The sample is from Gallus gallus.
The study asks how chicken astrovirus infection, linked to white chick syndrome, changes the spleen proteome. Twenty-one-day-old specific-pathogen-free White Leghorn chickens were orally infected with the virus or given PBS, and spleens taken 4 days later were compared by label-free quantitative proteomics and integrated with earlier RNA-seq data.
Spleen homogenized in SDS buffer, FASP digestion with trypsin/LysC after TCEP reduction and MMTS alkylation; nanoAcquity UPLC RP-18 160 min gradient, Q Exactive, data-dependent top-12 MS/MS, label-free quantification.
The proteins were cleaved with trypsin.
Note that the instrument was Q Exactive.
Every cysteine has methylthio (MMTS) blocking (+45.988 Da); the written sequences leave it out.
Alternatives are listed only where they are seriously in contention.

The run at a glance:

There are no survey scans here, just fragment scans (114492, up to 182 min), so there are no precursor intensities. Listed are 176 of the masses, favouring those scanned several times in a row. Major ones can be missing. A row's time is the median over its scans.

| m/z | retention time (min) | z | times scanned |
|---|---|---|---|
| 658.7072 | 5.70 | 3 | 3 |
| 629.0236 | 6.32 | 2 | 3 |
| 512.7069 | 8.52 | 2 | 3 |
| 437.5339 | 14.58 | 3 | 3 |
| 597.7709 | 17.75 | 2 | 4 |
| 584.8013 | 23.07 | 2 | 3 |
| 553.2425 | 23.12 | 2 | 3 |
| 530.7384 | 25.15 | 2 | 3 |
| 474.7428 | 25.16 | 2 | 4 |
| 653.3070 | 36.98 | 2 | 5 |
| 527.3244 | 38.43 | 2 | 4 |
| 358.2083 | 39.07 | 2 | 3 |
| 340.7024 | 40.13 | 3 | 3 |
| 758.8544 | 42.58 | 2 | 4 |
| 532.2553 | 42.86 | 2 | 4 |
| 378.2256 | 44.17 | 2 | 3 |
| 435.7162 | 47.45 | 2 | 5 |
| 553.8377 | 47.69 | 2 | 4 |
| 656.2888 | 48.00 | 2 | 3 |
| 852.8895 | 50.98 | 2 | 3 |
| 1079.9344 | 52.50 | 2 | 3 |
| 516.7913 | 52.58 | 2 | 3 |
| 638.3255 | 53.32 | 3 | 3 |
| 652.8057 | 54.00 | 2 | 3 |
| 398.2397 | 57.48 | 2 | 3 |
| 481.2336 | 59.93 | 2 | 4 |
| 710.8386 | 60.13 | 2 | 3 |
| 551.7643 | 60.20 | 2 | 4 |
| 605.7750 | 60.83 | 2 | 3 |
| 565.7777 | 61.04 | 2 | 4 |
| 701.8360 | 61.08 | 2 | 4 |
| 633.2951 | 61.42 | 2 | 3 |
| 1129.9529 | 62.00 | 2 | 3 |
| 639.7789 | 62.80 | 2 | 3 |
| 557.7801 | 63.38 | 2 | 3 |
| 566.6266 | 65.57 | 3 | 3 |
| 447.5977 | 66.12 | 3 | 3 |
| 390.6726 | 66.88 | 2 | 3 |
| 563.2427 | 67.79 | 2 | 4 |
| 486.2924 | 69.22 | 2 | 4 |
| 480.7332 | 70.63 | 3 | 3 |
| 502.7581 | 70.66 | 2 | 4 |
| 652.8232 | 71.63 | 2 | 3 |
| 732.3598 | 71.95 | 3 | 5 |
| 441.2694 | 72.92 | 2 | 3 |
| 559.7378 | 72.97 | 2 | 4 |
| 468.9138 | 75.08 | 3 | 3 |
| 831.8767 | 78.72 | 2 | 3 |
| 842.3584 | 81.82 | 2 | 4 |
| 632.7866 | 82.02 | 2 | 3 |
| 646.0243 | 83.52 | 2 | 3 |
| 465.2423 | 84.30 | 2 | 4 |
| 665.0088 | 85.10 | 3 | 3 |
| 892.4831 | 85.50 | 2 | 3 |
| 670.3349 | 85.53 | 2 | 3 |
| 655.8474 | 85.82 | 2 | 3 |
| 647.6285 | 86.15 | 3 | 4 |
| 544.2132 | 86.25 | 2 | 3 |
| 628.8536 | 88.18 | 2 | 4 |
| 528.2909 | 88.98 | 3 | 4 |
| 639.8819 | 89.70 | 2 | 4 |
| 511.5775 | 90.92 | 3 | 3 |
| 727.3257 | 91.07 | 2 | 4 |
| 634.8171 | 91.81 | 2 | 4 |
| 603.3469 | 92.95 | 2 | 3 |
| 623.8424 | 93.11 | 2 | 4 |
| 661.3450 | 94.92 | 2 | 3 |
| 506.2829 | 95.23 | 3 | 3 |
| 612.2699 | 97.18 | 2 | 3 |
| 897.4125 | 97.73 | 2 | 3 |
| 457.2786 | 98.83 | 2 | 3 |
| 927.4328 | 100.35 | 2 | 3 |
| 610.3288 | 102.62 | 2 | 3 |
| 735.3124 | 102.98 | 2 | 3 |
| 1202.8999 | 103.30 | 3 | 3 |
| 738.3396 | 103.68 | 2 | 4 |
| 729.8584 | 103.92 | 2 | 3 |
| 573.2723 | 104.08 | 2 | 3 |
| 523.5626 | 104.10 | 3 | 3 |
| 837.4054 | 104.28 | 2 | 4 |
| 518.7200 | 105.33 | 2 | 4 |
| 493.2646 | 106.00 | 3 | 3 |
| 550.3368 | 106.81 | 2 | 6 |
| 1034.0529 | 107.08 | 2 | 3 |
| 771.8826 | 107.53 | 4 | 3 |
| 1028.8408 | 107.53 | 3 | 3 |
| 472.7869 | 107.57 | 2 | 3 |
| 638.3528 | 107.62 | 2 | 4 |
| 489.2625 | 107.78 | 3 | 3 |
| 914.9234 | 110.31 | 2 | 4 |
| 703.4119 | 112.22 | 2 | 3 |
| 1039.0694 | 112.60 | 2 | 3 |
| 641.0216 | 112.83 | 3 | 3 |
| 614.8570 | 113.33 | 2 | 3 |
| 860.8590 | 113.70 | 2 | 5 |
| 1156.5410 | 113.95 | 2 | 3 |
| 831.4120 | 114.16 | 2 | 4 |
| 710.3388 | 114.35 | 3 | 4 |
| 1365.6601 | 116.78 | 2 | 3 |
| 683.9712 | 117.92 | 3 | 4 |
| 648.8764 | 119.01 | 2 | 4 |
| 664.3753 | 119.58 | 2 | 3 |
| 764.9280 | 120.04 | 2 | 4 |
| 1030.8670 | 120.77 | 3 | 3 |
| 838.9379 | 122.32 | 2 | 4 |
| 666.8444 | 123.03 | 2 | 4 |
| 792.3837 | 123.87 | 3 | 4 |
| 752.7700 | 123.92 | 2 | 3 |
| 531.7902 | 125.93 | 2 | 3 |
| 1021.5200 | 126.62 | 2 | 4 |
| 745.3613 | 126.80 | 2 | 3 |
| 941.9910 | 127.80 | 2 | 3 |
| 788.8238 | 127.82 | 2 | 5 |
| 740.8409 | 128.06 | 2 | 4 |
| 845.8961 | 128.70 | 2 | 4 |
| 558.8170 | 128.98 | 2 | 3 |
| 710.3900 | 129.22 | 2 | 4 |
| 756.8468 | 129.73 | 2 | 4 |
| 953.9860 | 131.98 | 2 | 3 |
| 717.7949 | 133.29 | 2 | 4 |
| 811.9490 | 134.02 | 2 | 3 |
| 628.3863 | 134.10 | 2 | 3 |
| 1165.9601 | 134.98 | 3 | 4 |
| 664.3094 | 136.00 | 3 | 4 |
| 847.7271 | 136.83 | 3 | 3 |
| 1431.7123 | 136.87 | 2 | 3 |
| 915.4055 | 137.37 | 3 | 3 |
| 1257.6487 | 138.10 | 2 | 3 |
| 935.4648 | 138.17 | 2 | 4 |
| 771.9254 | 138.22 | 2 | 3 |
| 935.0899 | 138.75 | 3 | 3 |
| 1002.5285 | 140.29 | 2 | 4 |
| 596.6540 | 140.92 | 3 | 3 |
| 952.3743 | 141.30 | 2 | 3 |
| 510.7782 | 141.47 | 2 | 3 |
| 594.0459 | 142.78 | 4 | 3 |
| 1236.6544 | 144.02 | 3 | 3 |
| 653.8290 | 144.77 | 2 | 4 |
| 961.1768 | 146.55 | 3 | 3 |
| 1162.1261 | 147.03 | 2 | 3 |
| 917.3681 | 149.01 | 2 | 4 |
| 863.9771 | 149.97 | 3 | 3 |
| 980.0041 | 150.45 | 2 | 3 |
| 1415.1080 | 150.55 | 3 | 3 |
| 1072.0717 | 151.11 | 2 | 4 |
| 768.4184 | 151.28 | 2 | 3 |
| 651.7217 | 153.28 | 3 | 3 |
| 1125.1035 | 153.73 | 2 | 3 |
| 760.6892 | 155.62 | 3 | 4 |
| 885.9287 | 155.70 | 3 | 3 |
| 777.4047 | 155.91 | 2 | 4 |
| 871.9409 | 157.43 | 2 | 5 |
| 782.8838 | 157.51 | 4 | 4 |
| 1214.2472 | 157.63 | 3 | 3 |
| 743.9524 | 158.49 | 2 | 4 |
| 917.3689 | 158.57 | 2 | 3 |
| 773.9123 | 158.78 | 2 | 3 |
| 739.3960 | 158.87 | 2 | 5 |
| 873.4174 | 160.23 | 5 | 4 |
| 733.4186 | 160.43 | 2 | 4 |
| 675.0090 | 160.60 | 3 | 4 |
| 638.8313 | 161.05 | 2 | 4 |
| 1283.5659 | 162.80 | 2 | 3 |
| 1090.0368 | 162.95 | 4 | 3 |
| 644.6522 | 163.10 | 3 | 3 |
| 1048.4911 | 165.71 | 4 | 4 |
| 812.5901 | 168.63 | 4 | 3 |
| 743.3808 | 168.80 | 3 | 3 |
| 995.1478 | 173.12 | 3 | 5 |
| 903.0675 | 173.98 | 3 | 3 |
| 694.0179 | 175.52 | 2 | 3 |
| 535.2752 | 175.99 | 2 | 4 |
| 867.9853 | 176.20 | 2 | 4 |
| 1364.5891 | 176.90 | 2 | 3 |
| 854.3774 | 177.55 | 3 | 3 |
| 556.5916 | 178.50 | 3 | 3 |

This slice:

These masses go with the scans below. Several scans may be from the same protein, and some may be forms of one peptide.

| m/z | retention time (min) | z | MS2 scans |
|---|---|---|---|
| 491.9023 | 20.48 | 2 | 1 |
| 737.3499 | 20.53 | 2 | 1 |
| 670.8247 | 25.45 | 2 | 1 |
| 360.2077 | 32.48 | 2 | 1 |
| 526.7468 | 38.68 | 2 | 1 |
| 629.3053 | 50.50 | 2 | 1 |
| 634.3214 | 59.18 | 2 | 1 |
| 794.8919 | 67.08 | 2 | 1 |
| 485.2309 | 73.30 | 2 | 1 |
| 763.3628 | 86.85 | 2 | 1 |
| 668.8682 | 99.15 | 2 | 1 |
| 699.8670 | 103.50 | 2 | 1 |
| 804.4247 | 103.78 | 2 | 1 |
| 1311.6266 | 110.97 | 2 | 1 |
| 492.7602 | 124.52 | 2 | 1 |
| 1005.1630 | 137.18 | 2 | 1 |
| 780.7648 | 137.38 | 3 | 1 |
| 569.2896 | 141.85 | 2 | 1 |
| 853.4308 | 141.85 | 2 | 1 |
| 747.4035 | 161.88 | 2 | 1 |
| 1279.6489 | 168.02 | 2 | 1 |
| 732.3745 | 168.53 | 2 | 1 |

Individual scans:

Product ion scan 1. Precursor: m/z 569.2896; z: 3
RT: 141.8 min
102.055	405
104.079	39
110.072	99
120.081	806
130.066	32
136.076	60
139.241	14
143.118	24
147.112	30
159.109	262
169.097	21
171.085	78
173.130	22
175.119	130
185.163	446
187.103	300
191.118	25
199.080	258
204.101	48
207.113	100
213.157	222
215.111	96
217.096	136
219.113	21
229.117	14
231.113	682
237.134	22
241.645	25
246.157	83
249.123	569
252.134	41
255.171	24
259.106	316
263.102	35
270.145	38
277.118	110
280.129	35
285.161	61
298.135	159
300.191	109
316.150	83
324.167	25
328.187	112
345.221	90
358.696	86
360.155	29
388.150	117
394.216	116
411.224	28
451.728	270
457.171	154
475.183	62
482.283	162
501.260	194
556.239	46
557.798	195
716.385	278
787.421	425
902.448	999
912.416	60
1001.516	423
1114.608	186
Matches:
* EFESVLVDAFSHVAR | high, 99%
Protein: Regulation of nuclear pre-mRNA domain containing 1B (RPRD1B, A0A8V0YTG0)
Peaks accounted for:
y8	902.448
imm(F)	120.081
a2	249.123
internal VL-CO	185.163
y7	787.421
y9	1001.516
a1	102.055
b2-H2O	259.106
y6	716.385
y8²⁺	451.728
internal VL	213.157
y10²⁺	557.798
y9²⁺	501.260
y10	1114.608
y4	482.283
y1	175.119
b3-H2O	388.150
y7²⁺	394.216
internal LVD	328.187
b2	277.118
internal SVL	300.191
imm(H)	110.072
y3	345.221
y6²⁺	358.696
y2	246.157
internal ESV	316.150
b4-H2O	475.183
y5²⁺	285.161
internal AF-CO	191.118
internal SHV	324.167
y4²⁺	241.645
internal HV	237.134
internal AF	219.113

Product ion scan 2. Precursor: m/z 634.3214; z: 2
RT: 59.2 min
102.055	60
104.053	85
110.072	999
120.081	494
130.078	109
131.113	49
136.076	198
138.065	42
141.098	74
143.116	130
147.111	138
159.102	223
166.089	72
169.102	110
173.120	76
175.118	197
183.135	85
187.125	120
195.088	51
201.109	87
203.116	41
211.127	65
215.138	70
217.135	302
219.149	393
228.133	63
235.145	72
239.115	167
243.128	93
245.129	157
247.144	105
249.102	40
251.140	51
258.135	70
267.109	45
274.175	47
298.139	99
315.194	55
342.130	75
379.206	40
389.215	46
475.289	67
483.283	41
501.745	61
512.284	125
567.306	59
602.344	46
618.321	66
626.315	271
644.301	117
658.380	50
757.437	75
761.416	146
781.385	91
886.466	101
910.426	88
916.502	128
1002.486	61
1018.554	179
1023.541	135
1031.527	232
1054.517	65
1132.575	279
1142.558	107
Matches:
* MLIEYTQNQK | fairly high, 90%
Protein: Regulation of nuclear pre-mRNA domain containing 1B (RPRD1B, A0A8V0YTG0)
Peaks accounted for:
a2	217.135
imm(Y)	136.076
b2	245.129
y1	147.111
y6	781.385
y7	910.426
imm(M)	104.053
y5	618.321
imm(E)	102.055
y3	389.215

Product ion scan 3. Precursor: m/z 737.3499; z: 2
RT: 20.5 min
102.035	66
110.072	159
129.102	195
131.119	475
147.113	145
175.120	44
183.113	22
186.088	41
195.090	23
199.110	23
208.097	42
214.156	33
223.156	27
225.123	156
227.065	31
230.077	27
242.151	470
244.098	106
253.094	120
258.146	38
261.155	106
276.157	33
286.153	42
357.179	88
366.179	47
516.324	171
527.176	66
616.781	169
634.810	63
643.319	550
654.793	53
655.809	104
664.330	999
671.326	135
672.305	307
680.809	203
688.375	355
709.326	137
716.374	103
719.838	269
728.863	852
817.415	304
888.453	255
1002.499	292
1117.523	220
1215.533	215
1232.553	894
Matches:
* LQDDNAEGDRVNK | high, 99%
Protein: Nucleoporin 205 (NUP205, E1BV83)
Peaks accounted for:
y11	1232.553
b2	242.151
y6	688.375
y12-NH3²⁺	672.305
y7	817.415
y9	1002.499
y8	888.453
y10	1117.523
y11-NH3	1215.533
y12²⁺	680.809
y1-H2O	129.102
y4	516.324
y11²⁺	616.781
b2-NH3	225.123
y1	147.113
y2	261.155
b3	357.179
internal NA	186.088
a2	214.156
internal DN	230.077

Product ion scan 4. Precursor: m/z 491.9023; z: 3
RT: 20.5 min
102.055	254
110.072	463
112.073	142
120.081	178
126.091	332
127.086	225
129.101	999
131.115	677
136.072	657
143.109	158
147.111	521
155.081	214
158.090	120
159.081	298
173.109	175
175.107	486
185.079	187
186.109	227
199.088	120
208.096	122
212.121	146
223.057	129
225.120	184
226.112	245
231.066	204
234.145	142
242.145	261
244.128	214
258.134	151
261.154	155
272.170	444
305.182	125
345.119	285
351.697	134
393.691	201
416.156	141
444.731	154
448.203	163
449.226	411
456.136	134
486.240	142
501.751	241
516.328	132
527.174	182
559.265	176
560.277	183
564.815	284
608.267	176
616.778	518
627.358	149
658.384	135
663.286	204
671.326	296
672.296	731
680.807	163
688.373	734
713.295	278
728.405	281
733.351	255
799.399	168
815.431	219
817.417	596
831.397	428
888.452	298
The same neutral mass as scan 3, at another charge and at about the same time. The peaks in common include scan 3's y1, y2, y4, y6, y7, y8, y11²⁺ and y12²⁺.
Matches:
* LQDDNAEGDRVNK | high, 99%
Protein: Nucleoporin 205 (NUP205, E1BV83)
Peaks accounted for:
y1-H2O	129.101
y6	688.373
y12-NH3²⁺	672.296
y7	817.417
y1	147.111
y11²⁺	616.778
y8	888.452
imm(E)	102.055
y9²⁺	501.751
y2-NH3	244.128
b2-NH3	225.120
y11-NH3²⁺	608.267
y10²⁺	559.265
y7-H2O	799.399
y12²⁺	680.807
y2	261.154
y8²⁺	444.731
y4	516.328

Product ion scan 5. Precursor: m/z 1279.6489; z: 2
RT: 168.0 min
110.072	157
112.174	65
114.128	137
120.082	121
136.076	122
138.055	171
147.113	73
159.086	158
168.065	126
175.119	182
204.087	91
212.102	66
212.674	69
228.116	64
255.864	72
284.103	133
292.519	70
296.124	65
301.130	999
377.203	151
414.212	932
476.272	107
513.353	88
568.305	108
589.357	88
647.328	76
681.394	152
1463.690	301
Matches:
* YHLPQSAALIYDSFAQYLVTEK at M+1 | medium, 80%
* YHLPQ[+0.9840]SAALIYDSFAQYLVTEK | very low, 5%
Protein: 5'-nucleotidase domain-containing protein 1 (NT5DC1, E1C3Z6)
Peaks accounted for, assuming the first:
b2	301.130
b3	414.212
imm(H)	110.072
y3	377.203
imm(Y)	136.076
imm(F)	120.082
y4	476.272
y5	589.357
y1	147.113

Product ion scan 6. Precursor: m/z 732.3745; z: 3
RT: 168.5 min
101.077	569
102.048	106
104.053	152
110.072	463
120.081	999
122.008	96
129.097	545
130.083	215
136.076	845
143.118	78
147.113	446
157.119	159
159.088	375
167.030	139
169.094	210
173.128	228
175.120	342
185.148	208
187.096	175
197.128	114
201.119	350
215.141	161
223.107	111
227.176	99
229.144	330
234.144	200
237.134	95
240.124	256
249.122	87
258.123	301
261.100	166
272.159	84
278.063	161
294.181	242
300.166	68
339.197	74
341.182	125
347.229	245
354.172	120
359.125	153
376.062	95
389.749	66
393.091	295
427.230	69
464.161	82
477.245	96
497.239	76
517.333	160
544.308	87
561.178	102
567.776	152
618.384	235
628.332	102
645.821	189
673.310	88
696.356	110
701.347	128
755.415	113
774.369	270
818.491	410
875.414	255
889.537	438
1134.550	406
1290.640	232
Matches:
* CQDVSVGSLQELASLTGIISK at M+1 | fairly high, 90%
Protein: Nucleoporin 205 (NUP205, E1BV83)
Peaks accounted for:
y1	147.113
y9	889.537
y8	818.491
b3	393.091
y3	347.229
y6	618.384
y2	234.144
b2	278.063
y5	517.333
b5-H2O	561.178
a1	122.008
b3-NH3	376.062
internal LAS	272.159

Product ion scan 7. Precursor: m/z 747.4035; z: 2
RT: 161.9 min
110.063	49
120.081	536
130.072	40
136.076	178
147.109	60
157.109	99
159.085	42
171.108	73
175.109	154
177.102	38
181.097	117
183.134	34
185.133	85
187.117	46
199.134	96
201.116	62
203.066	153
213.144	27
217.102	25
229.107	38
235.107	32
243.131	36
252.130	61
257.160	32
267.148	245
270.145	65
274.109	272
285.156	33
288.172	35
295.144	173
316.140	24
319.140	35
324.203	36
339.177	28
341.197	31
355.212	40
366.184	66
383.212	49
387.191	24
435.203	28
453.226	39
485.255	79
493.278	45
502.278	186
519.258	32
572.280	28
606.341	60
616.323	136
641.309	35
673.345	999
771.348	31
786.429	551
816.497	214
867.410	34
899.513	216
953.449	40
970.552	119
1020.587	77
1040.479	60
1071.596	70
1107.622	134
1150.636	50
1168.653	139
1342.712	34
Matches:
* SDALSGFPLLQAFK | fairly high, 90%
Protein: Glutathione S-transferase 3 (P26697)
Peaks accounted for:
imm(F)	120.081
y7	816.497
y9-NH3²⁺	502.278
b2	203.066
y10	1107.622
y9	1020.587
y4	493.278
b4	387.191

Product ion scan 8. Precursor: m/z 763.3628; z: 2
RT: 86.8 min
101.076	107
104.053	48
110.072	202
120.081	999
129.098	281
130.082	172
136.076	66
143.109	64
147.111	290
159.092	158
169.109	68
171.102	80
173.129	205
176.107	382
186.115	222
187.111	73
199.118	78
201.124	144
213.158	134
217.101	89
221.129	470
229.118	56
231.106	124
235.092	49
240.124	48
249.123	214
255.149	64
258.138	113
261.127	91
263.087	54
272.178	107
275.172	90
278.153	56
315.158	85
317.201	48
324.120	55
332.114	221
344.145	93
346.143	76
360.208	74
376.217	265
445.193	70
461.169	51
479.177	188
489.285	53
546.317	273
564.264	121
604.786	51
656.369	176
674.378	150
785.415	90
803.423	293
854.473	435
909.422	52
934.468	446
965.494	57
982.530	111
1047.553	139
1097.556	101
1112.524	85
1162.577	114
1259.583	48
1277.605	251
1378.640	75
Matches:
* FTDDLMEQGLTQK | high, 99%
Protein: Nucleoporin 205 (NUP205, E1BV83)
Peaks accounted for:
imm(F)	120.081
a2	221.129
y8	934.468
y7	803.423
y1	147.111
y5	546.317
y3	376.217
y11	1277.605
b2	249.123
b4	479.177
y6-H2O	656.369
y6	674.378
internal DL-CO	201.124
y9	1047.553
y10	1162.577
internal DDL	344.145
y2	275.172
y7-H2O	785.415
b3-H2O	346.143
y12	1378.640
internal TDDL	445.193
internal DL	229.118
b4-H2O	461.169
y11-H2O	1259.583
imm(M)	104.053

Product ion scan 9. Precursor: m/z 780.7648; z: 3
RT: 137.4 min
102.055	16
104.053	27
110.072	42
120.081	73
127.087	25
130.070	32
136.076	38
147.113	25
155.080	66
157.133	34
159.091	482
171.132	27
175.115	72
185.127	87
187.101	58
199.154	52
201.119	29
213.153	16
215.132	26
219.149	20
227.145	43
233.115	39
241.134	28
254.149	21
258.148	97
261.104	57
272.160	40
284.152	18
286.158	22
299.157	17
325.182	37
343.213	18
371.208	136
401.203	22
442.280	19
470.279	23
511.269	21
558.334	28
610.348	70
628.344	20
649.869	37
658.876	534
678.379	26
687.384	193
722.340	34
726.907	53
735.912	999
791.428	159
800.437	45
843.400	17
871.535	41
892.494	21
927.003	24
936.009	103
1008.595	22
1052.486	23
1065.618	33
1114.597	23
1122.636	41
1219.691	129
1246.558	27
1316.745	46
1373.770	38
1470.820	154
Matches:
* LAWVSALEPGPPGGHTLVQALAR | high, 99%
Protein: FIST C-domain domain-containing protein (RCJMB04_6j20, Q5ZLD9)
Peaks accounted for:
y15²⁺	735.912
y13²⁺	658.876
imm(W)	159.091
y14²⁺	687.384
y16-H2O²⁺	791.428
y15	1470.820
b3	371.208
y12	1219.691
y19²⁺	936.009
b2	185.127
y12²⁺	610.348
internal PG	155.080
y15-H2O²⁺	726.907
y13	1316.745
y16²⁺	800.437
imm(H)	110.072
y11	1122.636
y8	871.535
internal SAL	272.160
y14	1373.770
y13-H2O²⁺	649.869
a2	157.133
y10	1065.618
y5	558.334
y14-H2O²⁺	678.379
internal PG-CO	127.087
y19-H2O²⁺	927.003
b4	470.279
y9	1008.595
internal SALE	401.203
internal SAL-H2O	254.149
y18²⁺	892.494
b6	628.344
a4	442.280
a3	343.213
imm(E)	102.055

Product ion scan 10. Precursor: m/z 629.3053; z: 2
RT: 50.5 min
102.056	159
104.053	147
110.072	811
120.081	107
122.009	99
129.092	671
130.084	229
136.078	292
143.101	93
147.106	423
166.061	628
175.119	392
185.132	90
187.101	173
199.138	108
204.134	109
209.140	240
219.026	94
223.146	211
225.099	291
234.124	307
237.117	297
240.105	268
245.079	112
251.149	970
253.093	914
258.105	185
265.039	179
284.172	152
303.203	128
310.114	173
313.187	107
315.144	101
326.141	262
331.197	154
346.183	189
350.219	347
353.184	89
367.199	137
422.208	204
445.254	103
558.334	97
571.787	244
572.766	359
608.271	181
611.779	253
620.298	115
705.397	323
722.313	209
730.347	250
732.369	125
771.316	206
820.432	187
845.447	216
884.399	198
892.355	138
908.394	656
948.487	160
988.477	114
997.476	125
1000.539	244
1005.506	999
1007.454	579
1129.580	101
Matches:
* DHGQDFLVGNR | fairly high, 90%
Protein: Glutathione S-transferase 3 (P26697)
Peaks accounted for:
y9	1005.506
b2	253.093
imm(H)	110.072
y1	175.119
y6	705.397
a2	225.099
y10²⁺	571.787
y3	346.183
y7	820.432
b3	310.114
y8	948.487
parent-H2O²⁺	620.298
y9-NH3	988.477
imm(F)	120.081
y4	445.254
y5	558.334

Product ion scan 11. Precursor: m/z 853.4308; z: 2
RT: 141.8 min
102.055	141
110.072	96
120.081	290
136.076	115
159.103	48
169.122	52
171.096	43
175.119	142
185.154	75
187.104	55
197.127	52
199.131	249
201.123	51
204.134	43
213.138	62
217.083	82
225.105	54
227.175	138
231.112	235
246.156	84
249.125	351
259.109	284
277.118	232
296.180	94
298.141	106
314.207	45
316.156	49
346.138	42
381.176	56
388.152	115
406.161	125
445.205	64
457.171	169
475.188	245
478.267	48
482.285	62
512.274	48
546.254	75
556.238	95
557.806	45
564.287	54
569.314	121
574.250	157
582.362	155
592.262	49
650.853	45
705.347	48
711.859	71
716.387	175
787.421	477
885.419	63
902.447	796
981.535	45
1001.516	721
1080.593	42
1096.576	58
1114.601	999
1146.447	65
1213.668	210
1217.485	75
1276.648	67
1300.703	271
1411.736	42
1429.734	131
Same neutral mass as scan 1, at another charge and at about the same time. Shared peaks include that scan's y2, y4, y6, y7, y8, y9, y10 and y10²⁺.
Matches:
* EFESVLVDAFSHVAR | high, 99%
Protein: Regulation of nuclear pre-mRNA domain containing 1B (RPRD1B, A0A8V0YTG0)
Peaks accounted for:
y10	1114.601
y8	902.447
y9	1001.516
y7	787.421
a2	249.125
imm(F)	120.081
b2-H2O	259.109
y12	1300.703
b4-H2O	475.188
b2	277.118
y11	1213.668
y6	716.387
b5-H2O	574.250
y1	175.119
a1	102.055
y13	1429.734
b3	406.161
y5	569.314
b3-H2O	388.152
imm(H)	110.072
y2	246.156
internal ES	217.083
y8-NH3	885.419
y4	482.285
b5	592.262
b6	705.347
y10²⁺	557.806
y12²⁺	650.853
y13-H2O	1411.736

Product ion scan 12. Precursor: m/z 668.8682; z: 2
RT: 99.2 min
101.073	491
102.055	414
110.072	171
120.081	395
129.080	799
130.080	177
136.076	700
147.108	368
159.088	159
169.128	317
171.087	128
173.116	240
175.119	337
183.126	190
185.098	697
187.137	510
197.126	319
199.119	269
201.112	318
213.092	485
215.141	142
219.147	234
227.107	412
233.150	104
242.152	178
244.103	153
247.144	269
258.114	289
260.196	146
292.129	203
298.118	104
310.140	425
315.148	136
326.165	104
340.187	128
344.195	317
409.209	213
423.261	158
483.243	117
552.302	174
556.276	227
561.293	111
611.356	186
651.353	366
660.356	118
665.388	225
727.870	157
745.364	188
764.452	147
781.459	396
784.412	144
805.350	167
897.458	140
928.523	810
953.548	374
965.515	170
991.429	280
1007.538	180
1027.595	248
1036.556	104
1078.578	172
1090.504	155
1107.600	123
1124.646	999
Matches:
* DPPVFIPAPVER | high, 99%
Protein: Nucleoporin 205 (NUP205, E1BV83)
Peaks accounted for:
y10	1124.646
y8	928.523
b3	310.140
imm(E)	102.055
y7	781.459
imm(F)	120.081
b6-H2O	651.353
y1	175.119
internal PVF	344.195
y9	1027.595
b5	556.276
b4	409.209
b3-H2O	292.129
y11²⁺	611.356
parent-NH3²⁺	660.356
Probably mixed in: GAEADQVIEYLK (2+), giving y2 260.196, y3 423.261, y4 552.302, y5 665.388, y6 764.452, y8 1007.538, y9 1078.578

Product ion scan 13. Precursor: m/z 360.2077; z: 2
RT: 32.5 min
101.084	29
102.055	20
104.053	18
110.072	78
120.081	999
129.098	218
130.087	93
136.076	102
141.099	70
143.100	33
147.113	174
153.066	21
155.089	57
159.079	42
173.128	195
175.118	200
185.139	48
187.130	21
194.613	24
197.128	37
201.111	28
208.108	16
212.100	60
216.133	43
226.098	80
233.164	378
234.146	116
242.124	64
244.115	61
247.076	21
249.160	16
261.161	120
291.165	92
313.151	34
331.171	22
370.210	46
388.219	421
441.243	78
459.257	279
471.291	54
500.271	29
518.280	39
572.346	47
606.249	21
Matches:
* FLAPGSK | high, 99%
Protein: Glutathione S-transferase 3 (P26697)
Peaks accounted for:
imm(F)	120.081
y4	388.219
a2	233.164
y5	459.257
y1	147.113
b2	261.161
y2	234.146
y1-NH3	130.087
y3	291.165
y5-H2O	441.243
y6	572.346
y4-H2O	370.210
y2-H2O	216.133
internal APGS	313.151
y4²⁺	194.613

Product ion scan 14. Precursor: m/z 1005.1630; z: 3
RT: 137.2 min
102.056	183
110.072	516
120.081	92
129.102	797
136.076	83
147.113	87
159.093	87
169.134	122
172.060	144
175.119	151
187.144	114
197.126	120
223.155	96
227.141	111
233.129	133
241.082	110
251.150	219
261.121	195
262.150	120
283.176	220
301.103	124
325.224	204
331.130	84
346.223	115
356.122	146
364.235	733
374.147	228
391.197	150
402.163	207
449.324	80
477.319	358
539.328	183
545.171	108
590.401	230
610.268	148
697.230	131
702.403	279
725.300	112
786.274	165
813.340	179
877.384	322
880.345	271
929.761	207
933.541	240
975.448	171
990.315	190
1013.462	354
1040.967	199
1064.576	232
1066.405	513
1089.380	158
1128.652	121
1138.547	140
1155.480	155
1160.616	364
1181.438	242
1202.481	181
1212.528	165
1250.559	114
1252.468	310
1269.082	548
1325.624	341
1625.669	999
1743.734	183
Matches:
* LLHLLLDDMPVKPYLADGEGGMEDESR | high, 99%
Protein: Nucleoporin 205 (NUP205, E1BV83)
Peaks accounted for:
y15	1625.669
b3	364.235
y23²⁺	1269.082
imm(H)	110.072
y10	1066.405
b4	477.319
y24²⁺	1325.624
y16²⁺	877.384
y12	1252.468
y8	880.345
y11	1181.438
b8	933.541
b9	1064.576
b5	590.401
internal LH	251.150
internal PVK	325.224
y19²⁺	1040.967
internal PY	261.121
imm(E)	102.056
y15²⁺	813.340
y18²⁺	975.448
y22²⁺	1212.528
y1	175.119
y3	391.197
internal PY-CO	233.129
internal PV-CO	169.134
internal PV	197.126
y2	262.150
b3-H2O	346.223
internal LH-CO	223.155
imm(Y)	136.076
a4	449.324

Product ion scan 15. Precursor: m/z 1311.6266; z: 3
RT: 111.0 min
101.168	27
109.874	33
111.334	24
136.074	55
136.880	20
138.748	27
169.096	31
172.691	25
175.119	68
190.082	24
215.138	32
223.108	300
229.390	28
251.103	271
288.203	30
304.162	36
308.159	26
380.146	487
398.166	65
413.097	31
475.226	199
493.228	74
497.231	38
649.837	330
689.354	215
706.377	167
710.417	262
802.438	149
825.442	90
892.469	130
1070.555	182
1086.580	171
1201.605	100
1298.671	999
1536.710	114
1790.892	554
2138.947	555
Matches:
* VNGSSHAENIQGAGGSPVSWEHFFHSLMLYHEHLR at M+2 | low, 50%
* VN[+0.9840]GSSHAENIQGAGGSPVSWEHFFHSLMLYHEHLR at M+1 | very low, 5%
Protein: Nucleoporin 205 (NUP205, E1BV83), if the peptide is right
Peaks accounted for, assuming the first:
y10	1298.671
y10²⁺	649.837
y1	175.119
imm(Y)	136.074
y2	288.203

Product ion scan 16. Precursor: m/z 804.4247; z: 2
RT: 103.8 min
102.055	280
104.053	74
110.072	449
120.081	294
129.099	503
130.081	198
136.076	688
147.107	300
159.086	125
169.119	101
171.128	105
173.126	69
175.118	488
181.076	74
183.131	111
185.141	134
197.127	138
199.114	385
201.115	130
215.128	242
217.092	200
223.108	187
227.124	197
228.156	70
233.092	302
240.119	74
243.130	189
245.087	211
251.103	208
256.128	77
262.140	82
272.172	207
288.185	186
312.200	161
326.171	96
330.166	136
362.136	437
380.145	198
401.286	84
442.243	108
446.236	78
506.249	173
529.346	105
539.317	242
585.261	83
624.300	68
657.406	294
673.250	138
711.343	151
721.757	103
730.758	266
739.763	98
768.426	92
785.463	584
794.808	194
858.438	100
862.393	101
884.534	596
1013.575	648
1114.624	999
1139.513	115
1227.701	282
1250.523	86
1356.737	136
Matches:
* YSELTEVQQQLIR at M+1 | high, 99%
Protein: Exportin-T (XPOT, E1C593)
Peaks accounted for:
y9	1114.624
imm(Y)	136.076
y8	1013.575
y7	884.534
y6	785.463
y1	175.118
b3-H2O	362.136
b2-H2O	233.092
y5	657.406
y10	1227.701
imm(E)	102.055
b2	251.103
b3	380.145
a2	223.108
internal SEL	330.166
y11	1356.737
y4	529.346
y3	401.286

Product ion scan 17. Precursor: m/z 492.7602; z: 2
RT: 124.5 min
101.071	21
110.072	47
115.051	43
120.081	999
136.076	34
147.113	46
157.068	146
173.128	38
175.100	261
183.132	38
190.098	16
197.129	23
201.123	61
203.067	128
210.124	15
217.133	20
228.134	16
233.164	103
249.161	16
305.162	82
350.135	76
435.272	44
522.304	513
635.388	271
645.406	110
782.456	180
Matches:
* SDFISLFR | high, 99%
Protein: Nucleoporin 205 (NUP205, E1BV83)
Peaks accounted for:
imm(F)	120.081
y4	522.304
y5	635.388
y6	782.456
b2	203.067
y2-NH3	305.162
b3	350.135
internal IS	201.123
y3	435.272
internal IS-CO	173.128

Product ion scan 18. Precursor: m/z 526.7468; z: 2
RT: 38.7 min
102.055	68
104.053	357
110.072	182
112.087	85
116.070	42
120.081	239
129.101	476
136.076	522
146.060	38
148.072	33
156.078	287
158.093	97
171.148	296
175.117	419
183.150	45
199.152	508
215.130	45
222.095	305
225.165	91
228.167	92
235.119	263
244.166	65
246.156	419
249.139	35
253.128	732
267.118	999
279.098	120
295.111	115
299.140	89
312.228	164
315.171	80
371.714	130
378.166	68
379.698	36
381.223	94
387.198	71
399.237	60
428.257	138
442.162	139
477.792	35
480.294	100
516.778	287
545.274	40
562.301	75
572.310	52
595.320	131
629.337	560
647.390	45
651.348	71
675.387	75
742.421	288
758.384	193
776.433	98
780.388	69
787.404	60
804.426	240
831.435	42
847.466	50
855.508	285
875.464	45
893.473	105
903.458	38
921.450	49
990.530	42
Matches:
* MYYDVKPH | high, 99%
Protein: Glutathione S-transferase 3 (P26697)
Peaks accounted for:
a2	267.118
y2	253.128
imm(Y)	136.076
imm(M)	104.053
y1	156.078
y2-H2O	235.119
y6	758.384
imm(H)	110.072
internal YYD	442.162
y5	595.320
b2	295.111
y4	480.294
y3	381.223
internal YDV	378.166
y7	921.450
y6²⁺	379.698
Probably mixed in: RIEYIEAR (2+), giving y1 175.117, y2 246.156, b3 399.237, b4 562.301, y5 651.348, b5 675.387, y6 780.388, b6 804.426, b7 875.464, y7 893.473

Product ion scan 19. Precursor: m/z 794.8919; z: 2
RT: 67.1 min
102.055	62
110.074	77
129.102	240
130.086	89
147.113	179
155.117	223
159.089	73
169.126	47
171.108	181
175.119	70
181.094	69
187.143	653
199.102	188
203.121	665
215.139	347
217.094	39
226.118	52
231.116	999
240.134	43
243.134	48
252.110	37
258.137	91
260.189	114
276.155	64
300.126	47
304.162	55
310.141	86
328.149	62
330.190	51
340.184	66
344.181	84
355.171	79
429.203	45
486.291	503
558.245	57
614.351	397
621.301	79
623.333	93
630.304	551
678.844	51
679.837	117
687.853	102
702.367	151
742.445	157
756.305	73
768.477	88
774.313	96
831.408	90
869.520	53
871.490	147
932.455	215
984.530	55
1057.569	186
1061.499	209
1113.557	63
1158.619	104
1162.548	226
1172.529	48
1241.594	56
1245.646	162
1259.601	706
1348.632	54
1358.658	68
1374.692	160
Matches:
* VMVPTETESEPLEK | high, 99%
Protein: 5'-nucleotidase domain-containing protein 1 (NT5DC1, E1C3Z6)
Peaks accounted for:
b2	231.116
y11	1259.601
a2	203.121
y11²⁺	630.304
y4	486.291
internal LE-CO	215.139
y1-H2O	129.102
y10	1162.548
y8	932.455
y9	1061.499
y1	147.113
y6	702.367
y12²⁺	679.837
y7	831.408
y1-NH3	130.086
internal PTE-H2O	310.141
y11-H2O²⁺	621.301
y12	1358.658
internal EPL	340.184
y2	276.155
imm(E)	102.055
internal PTE	328.149
y11-H2O	1241.594
internal LE	243.134

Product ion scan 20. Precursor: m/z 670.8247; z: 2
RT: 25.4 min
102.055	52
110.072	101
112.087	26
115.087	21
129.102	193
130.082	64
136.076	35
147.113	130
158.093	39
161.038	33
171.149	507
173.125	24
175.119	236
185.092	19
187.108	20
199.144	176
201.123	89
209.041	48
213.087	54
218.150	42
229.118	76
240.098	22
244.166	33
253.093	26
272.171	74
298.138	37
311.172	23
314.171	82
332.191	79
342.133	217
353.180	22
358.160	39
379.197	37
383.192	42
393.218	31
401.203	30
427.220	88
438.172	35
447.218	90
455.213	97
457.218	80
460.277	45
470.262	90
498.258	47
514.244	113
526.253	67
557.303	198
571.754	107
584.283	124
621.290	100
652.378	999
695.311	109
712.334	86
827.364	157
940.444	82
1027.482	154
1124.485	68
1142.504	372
Matches:
* VVDSLDQHDGQK | high, 99%
Protein: 5'-nucleotidase domain-containing protein 1 (NT5DC1, E1C3Z6)
Peaks accounted for:
a2	171.149
y10	1142.504
y1-H2O	129.102
b2	199.144
y7	827.364
y9	1027.482
y1	147.113
y5	584.283
y9²⁺	514.244
y6-NH3	695.311
y10²⁺	571.754
imm(H)	110.072
y11²⁺	621.290
y4	447.218
internal SL	201.123
y6	712.334
y8	940.444
b3	314.171
y3	332.191
internal LD	229.118
y10-H2O	1124.485
b4-H2O	383.192
internal QHDG	438.172
b4	401.203
internal HD	253.093

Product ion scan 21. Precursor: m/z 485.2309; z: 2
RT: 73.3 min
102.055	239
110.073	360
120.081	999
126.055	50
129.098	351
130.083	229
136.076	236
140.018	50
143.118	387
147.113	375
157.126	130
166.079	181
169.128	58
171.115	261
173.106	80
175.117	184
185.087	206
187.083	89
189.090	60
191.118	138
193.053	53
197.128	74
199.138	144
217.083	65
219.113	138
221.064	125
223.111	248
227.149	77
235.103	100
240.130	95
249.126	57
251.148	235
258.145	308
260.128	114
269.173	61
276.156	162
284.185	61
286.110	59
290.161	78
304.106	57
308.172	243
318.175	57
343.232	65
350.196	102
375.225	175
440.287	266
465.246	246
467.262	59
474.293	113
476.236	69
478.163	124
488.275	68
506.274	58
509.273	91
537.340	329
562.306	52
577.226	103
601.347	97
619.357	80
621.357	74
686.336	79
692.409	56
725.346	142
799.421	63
Matches:
* QCAFVVEK | high, 99%
Protein: Glutathione S-transferase 3 (P26697)
Peaks accounted for:
imm(F)	120.081
y1	147.113
y2-H2O	258.145
imm(E)	102.055
y3	375.225
y2	276.156
b4-H2O	478.163
y4	474.293
b5-H2O	577.226
y5	621.357

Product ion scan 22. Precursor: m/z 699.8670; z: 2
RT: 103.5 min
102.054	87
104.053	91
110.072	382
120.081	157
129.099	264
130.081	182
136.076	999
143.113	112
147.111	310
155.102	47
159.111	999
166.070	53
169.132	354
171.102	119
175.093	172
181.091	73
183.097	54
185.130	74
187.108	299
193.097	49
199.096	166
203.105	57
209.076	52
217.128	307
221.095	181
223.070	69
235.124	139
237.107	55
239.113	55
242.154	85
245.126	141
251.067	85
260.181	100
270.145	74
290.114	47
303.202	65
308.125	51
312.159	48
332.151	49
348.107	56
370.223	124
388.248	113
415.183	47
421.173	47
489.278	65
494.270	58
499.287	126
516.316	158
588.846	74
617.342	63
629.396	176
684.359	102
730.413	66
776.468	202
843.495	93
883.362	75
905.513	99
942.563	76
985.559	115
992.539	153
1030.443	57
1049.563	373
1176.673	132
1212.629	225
Matches:
* SVYGSEFIQQLK | high, 99%
Protein: Regulation of nuclear pre-mRNA domain containing 1B (RPRD1B, A0A8V0YTG0)
Peaks accounted for:
imm(Y)	136.076
a2	159.111
y9	1049.563
y1	147.111
b2	187.108
y10	1212.629
y6	776.468
y5	629.396
y4	516.316
imm(F)	120.081
y8	992.539
y4-NH3	499.287
y3	388.248
y7	905.513
imm(E)	102.054
internal YGS	308.125
internal YGS-H2O	290.114
internal GSEF	421.173

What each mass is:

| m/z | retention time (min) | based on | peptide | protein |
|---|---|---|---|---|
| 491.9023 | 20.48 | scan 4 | LQDDNAEGDRVNK | NUP205 |
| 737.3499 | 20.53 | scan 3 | LQDDNAEGDRVNK | NUP205 |
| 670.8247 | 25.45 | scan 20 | VVDSLDQHDGQK | NT5DC1 |
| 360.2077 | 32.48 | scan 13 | FLAPGSK | Glutathione S-transferase 3 (P26697) |
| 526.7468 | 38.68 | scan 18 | MYYDVKPH | Glutathione S-transferase 3 (P26697) |
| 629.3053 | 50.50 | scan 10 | DHGQDFLVGNR | Glutathione S-transferase 3 (P26697) |
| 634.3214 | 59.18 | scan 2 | MLIEYTQNQK | RPRD1B |
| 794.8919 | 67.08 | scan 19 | VMVPTETESEPLEK | NT5DC1 |
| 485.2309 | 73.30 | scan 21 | QCAFVVEK | Glutathione S-transferase 3 (P26697) |
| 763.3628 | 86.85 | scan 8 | FTDDLMEQGLTQK | NUP205 |
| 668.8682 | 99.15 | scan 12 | DPPVFIPAPVER | NUP205 |
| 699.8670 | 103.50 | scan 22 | SVYGSEFIQQLK | RPRD1B |
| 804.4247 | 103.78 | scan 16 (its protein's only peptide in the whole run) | YSELTEVQQQLIR at M+1 | XPOT (rests on one peptide) |
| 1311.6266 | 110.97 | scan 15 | VNGSSHAENIQGAGGSPVSWEHFFHSLMLYHEHLR at M+2 (uncertain) | NUP205, if the peptide is right |
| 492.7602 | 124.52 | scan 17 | SDFISLFR | NUP205 |
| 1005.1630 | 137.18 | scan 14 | LLHLLLDDMPVKPYLADGEGGMEDESR | NUP205 |
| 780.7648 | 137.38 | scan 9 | LAWVSALEPGPPGGHTLVQALAR | FIST C-domain domain-containing protein (Q5ZLD9) |
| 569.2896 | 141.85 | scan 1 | EFESVLVDAFSHVAR | RPRD1B |
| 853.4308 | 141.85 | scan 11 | EFESVLVDAFSHVAR | RPRD1B |
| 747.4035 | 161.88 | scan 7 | SDALSGFPLLQAFK | Glutathione S-transferase 3 (P26697) |
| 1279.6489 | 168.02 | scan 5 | YHLPQSAALIYDSFAQYLVTEK at M+1 (uncertain) | NT5DC1 |
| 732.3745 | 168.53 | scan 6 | CQDVSVGSLQELASLTGIISK at M+1 | NUP205 |

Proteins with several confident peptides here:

- Scans 1, 2, 11 and 22: 3 peptides of Regulation of nuclear pre-mRNA domain containing 1B (RPRD1B, A0A8V0YTG0). These scans cover residues 148-162, 183-194 and 324-333 of its 393 residues.
- Scans 3, 4, 6, 8, 12, 14 and 17: 6 peptides of Nucleoporin 205 (NUP205, E1BV83). These scans cover residues 48-55, 173-185, 1139-1165, 1606-1617, 1664-1684 and 1735-1747 of its 2014 residues. Scan 15 may belong here too.
- Scans 5, 19 and 20: 3 peptides of 5'-nucleotidase domain-containing protein 1 (NT5DC1, E1C3Z6). These scans cover residues 24-45, 142-153 and 341-354 of its 454 residues.
- Scans 7, 10, 13, 18 and 21: 5 peptides of Glutathione S-transferase 3 (P26697). These scans cover residues 120-127, 142-152, 172-185, 197-203 and 222-229 of its 229 residues.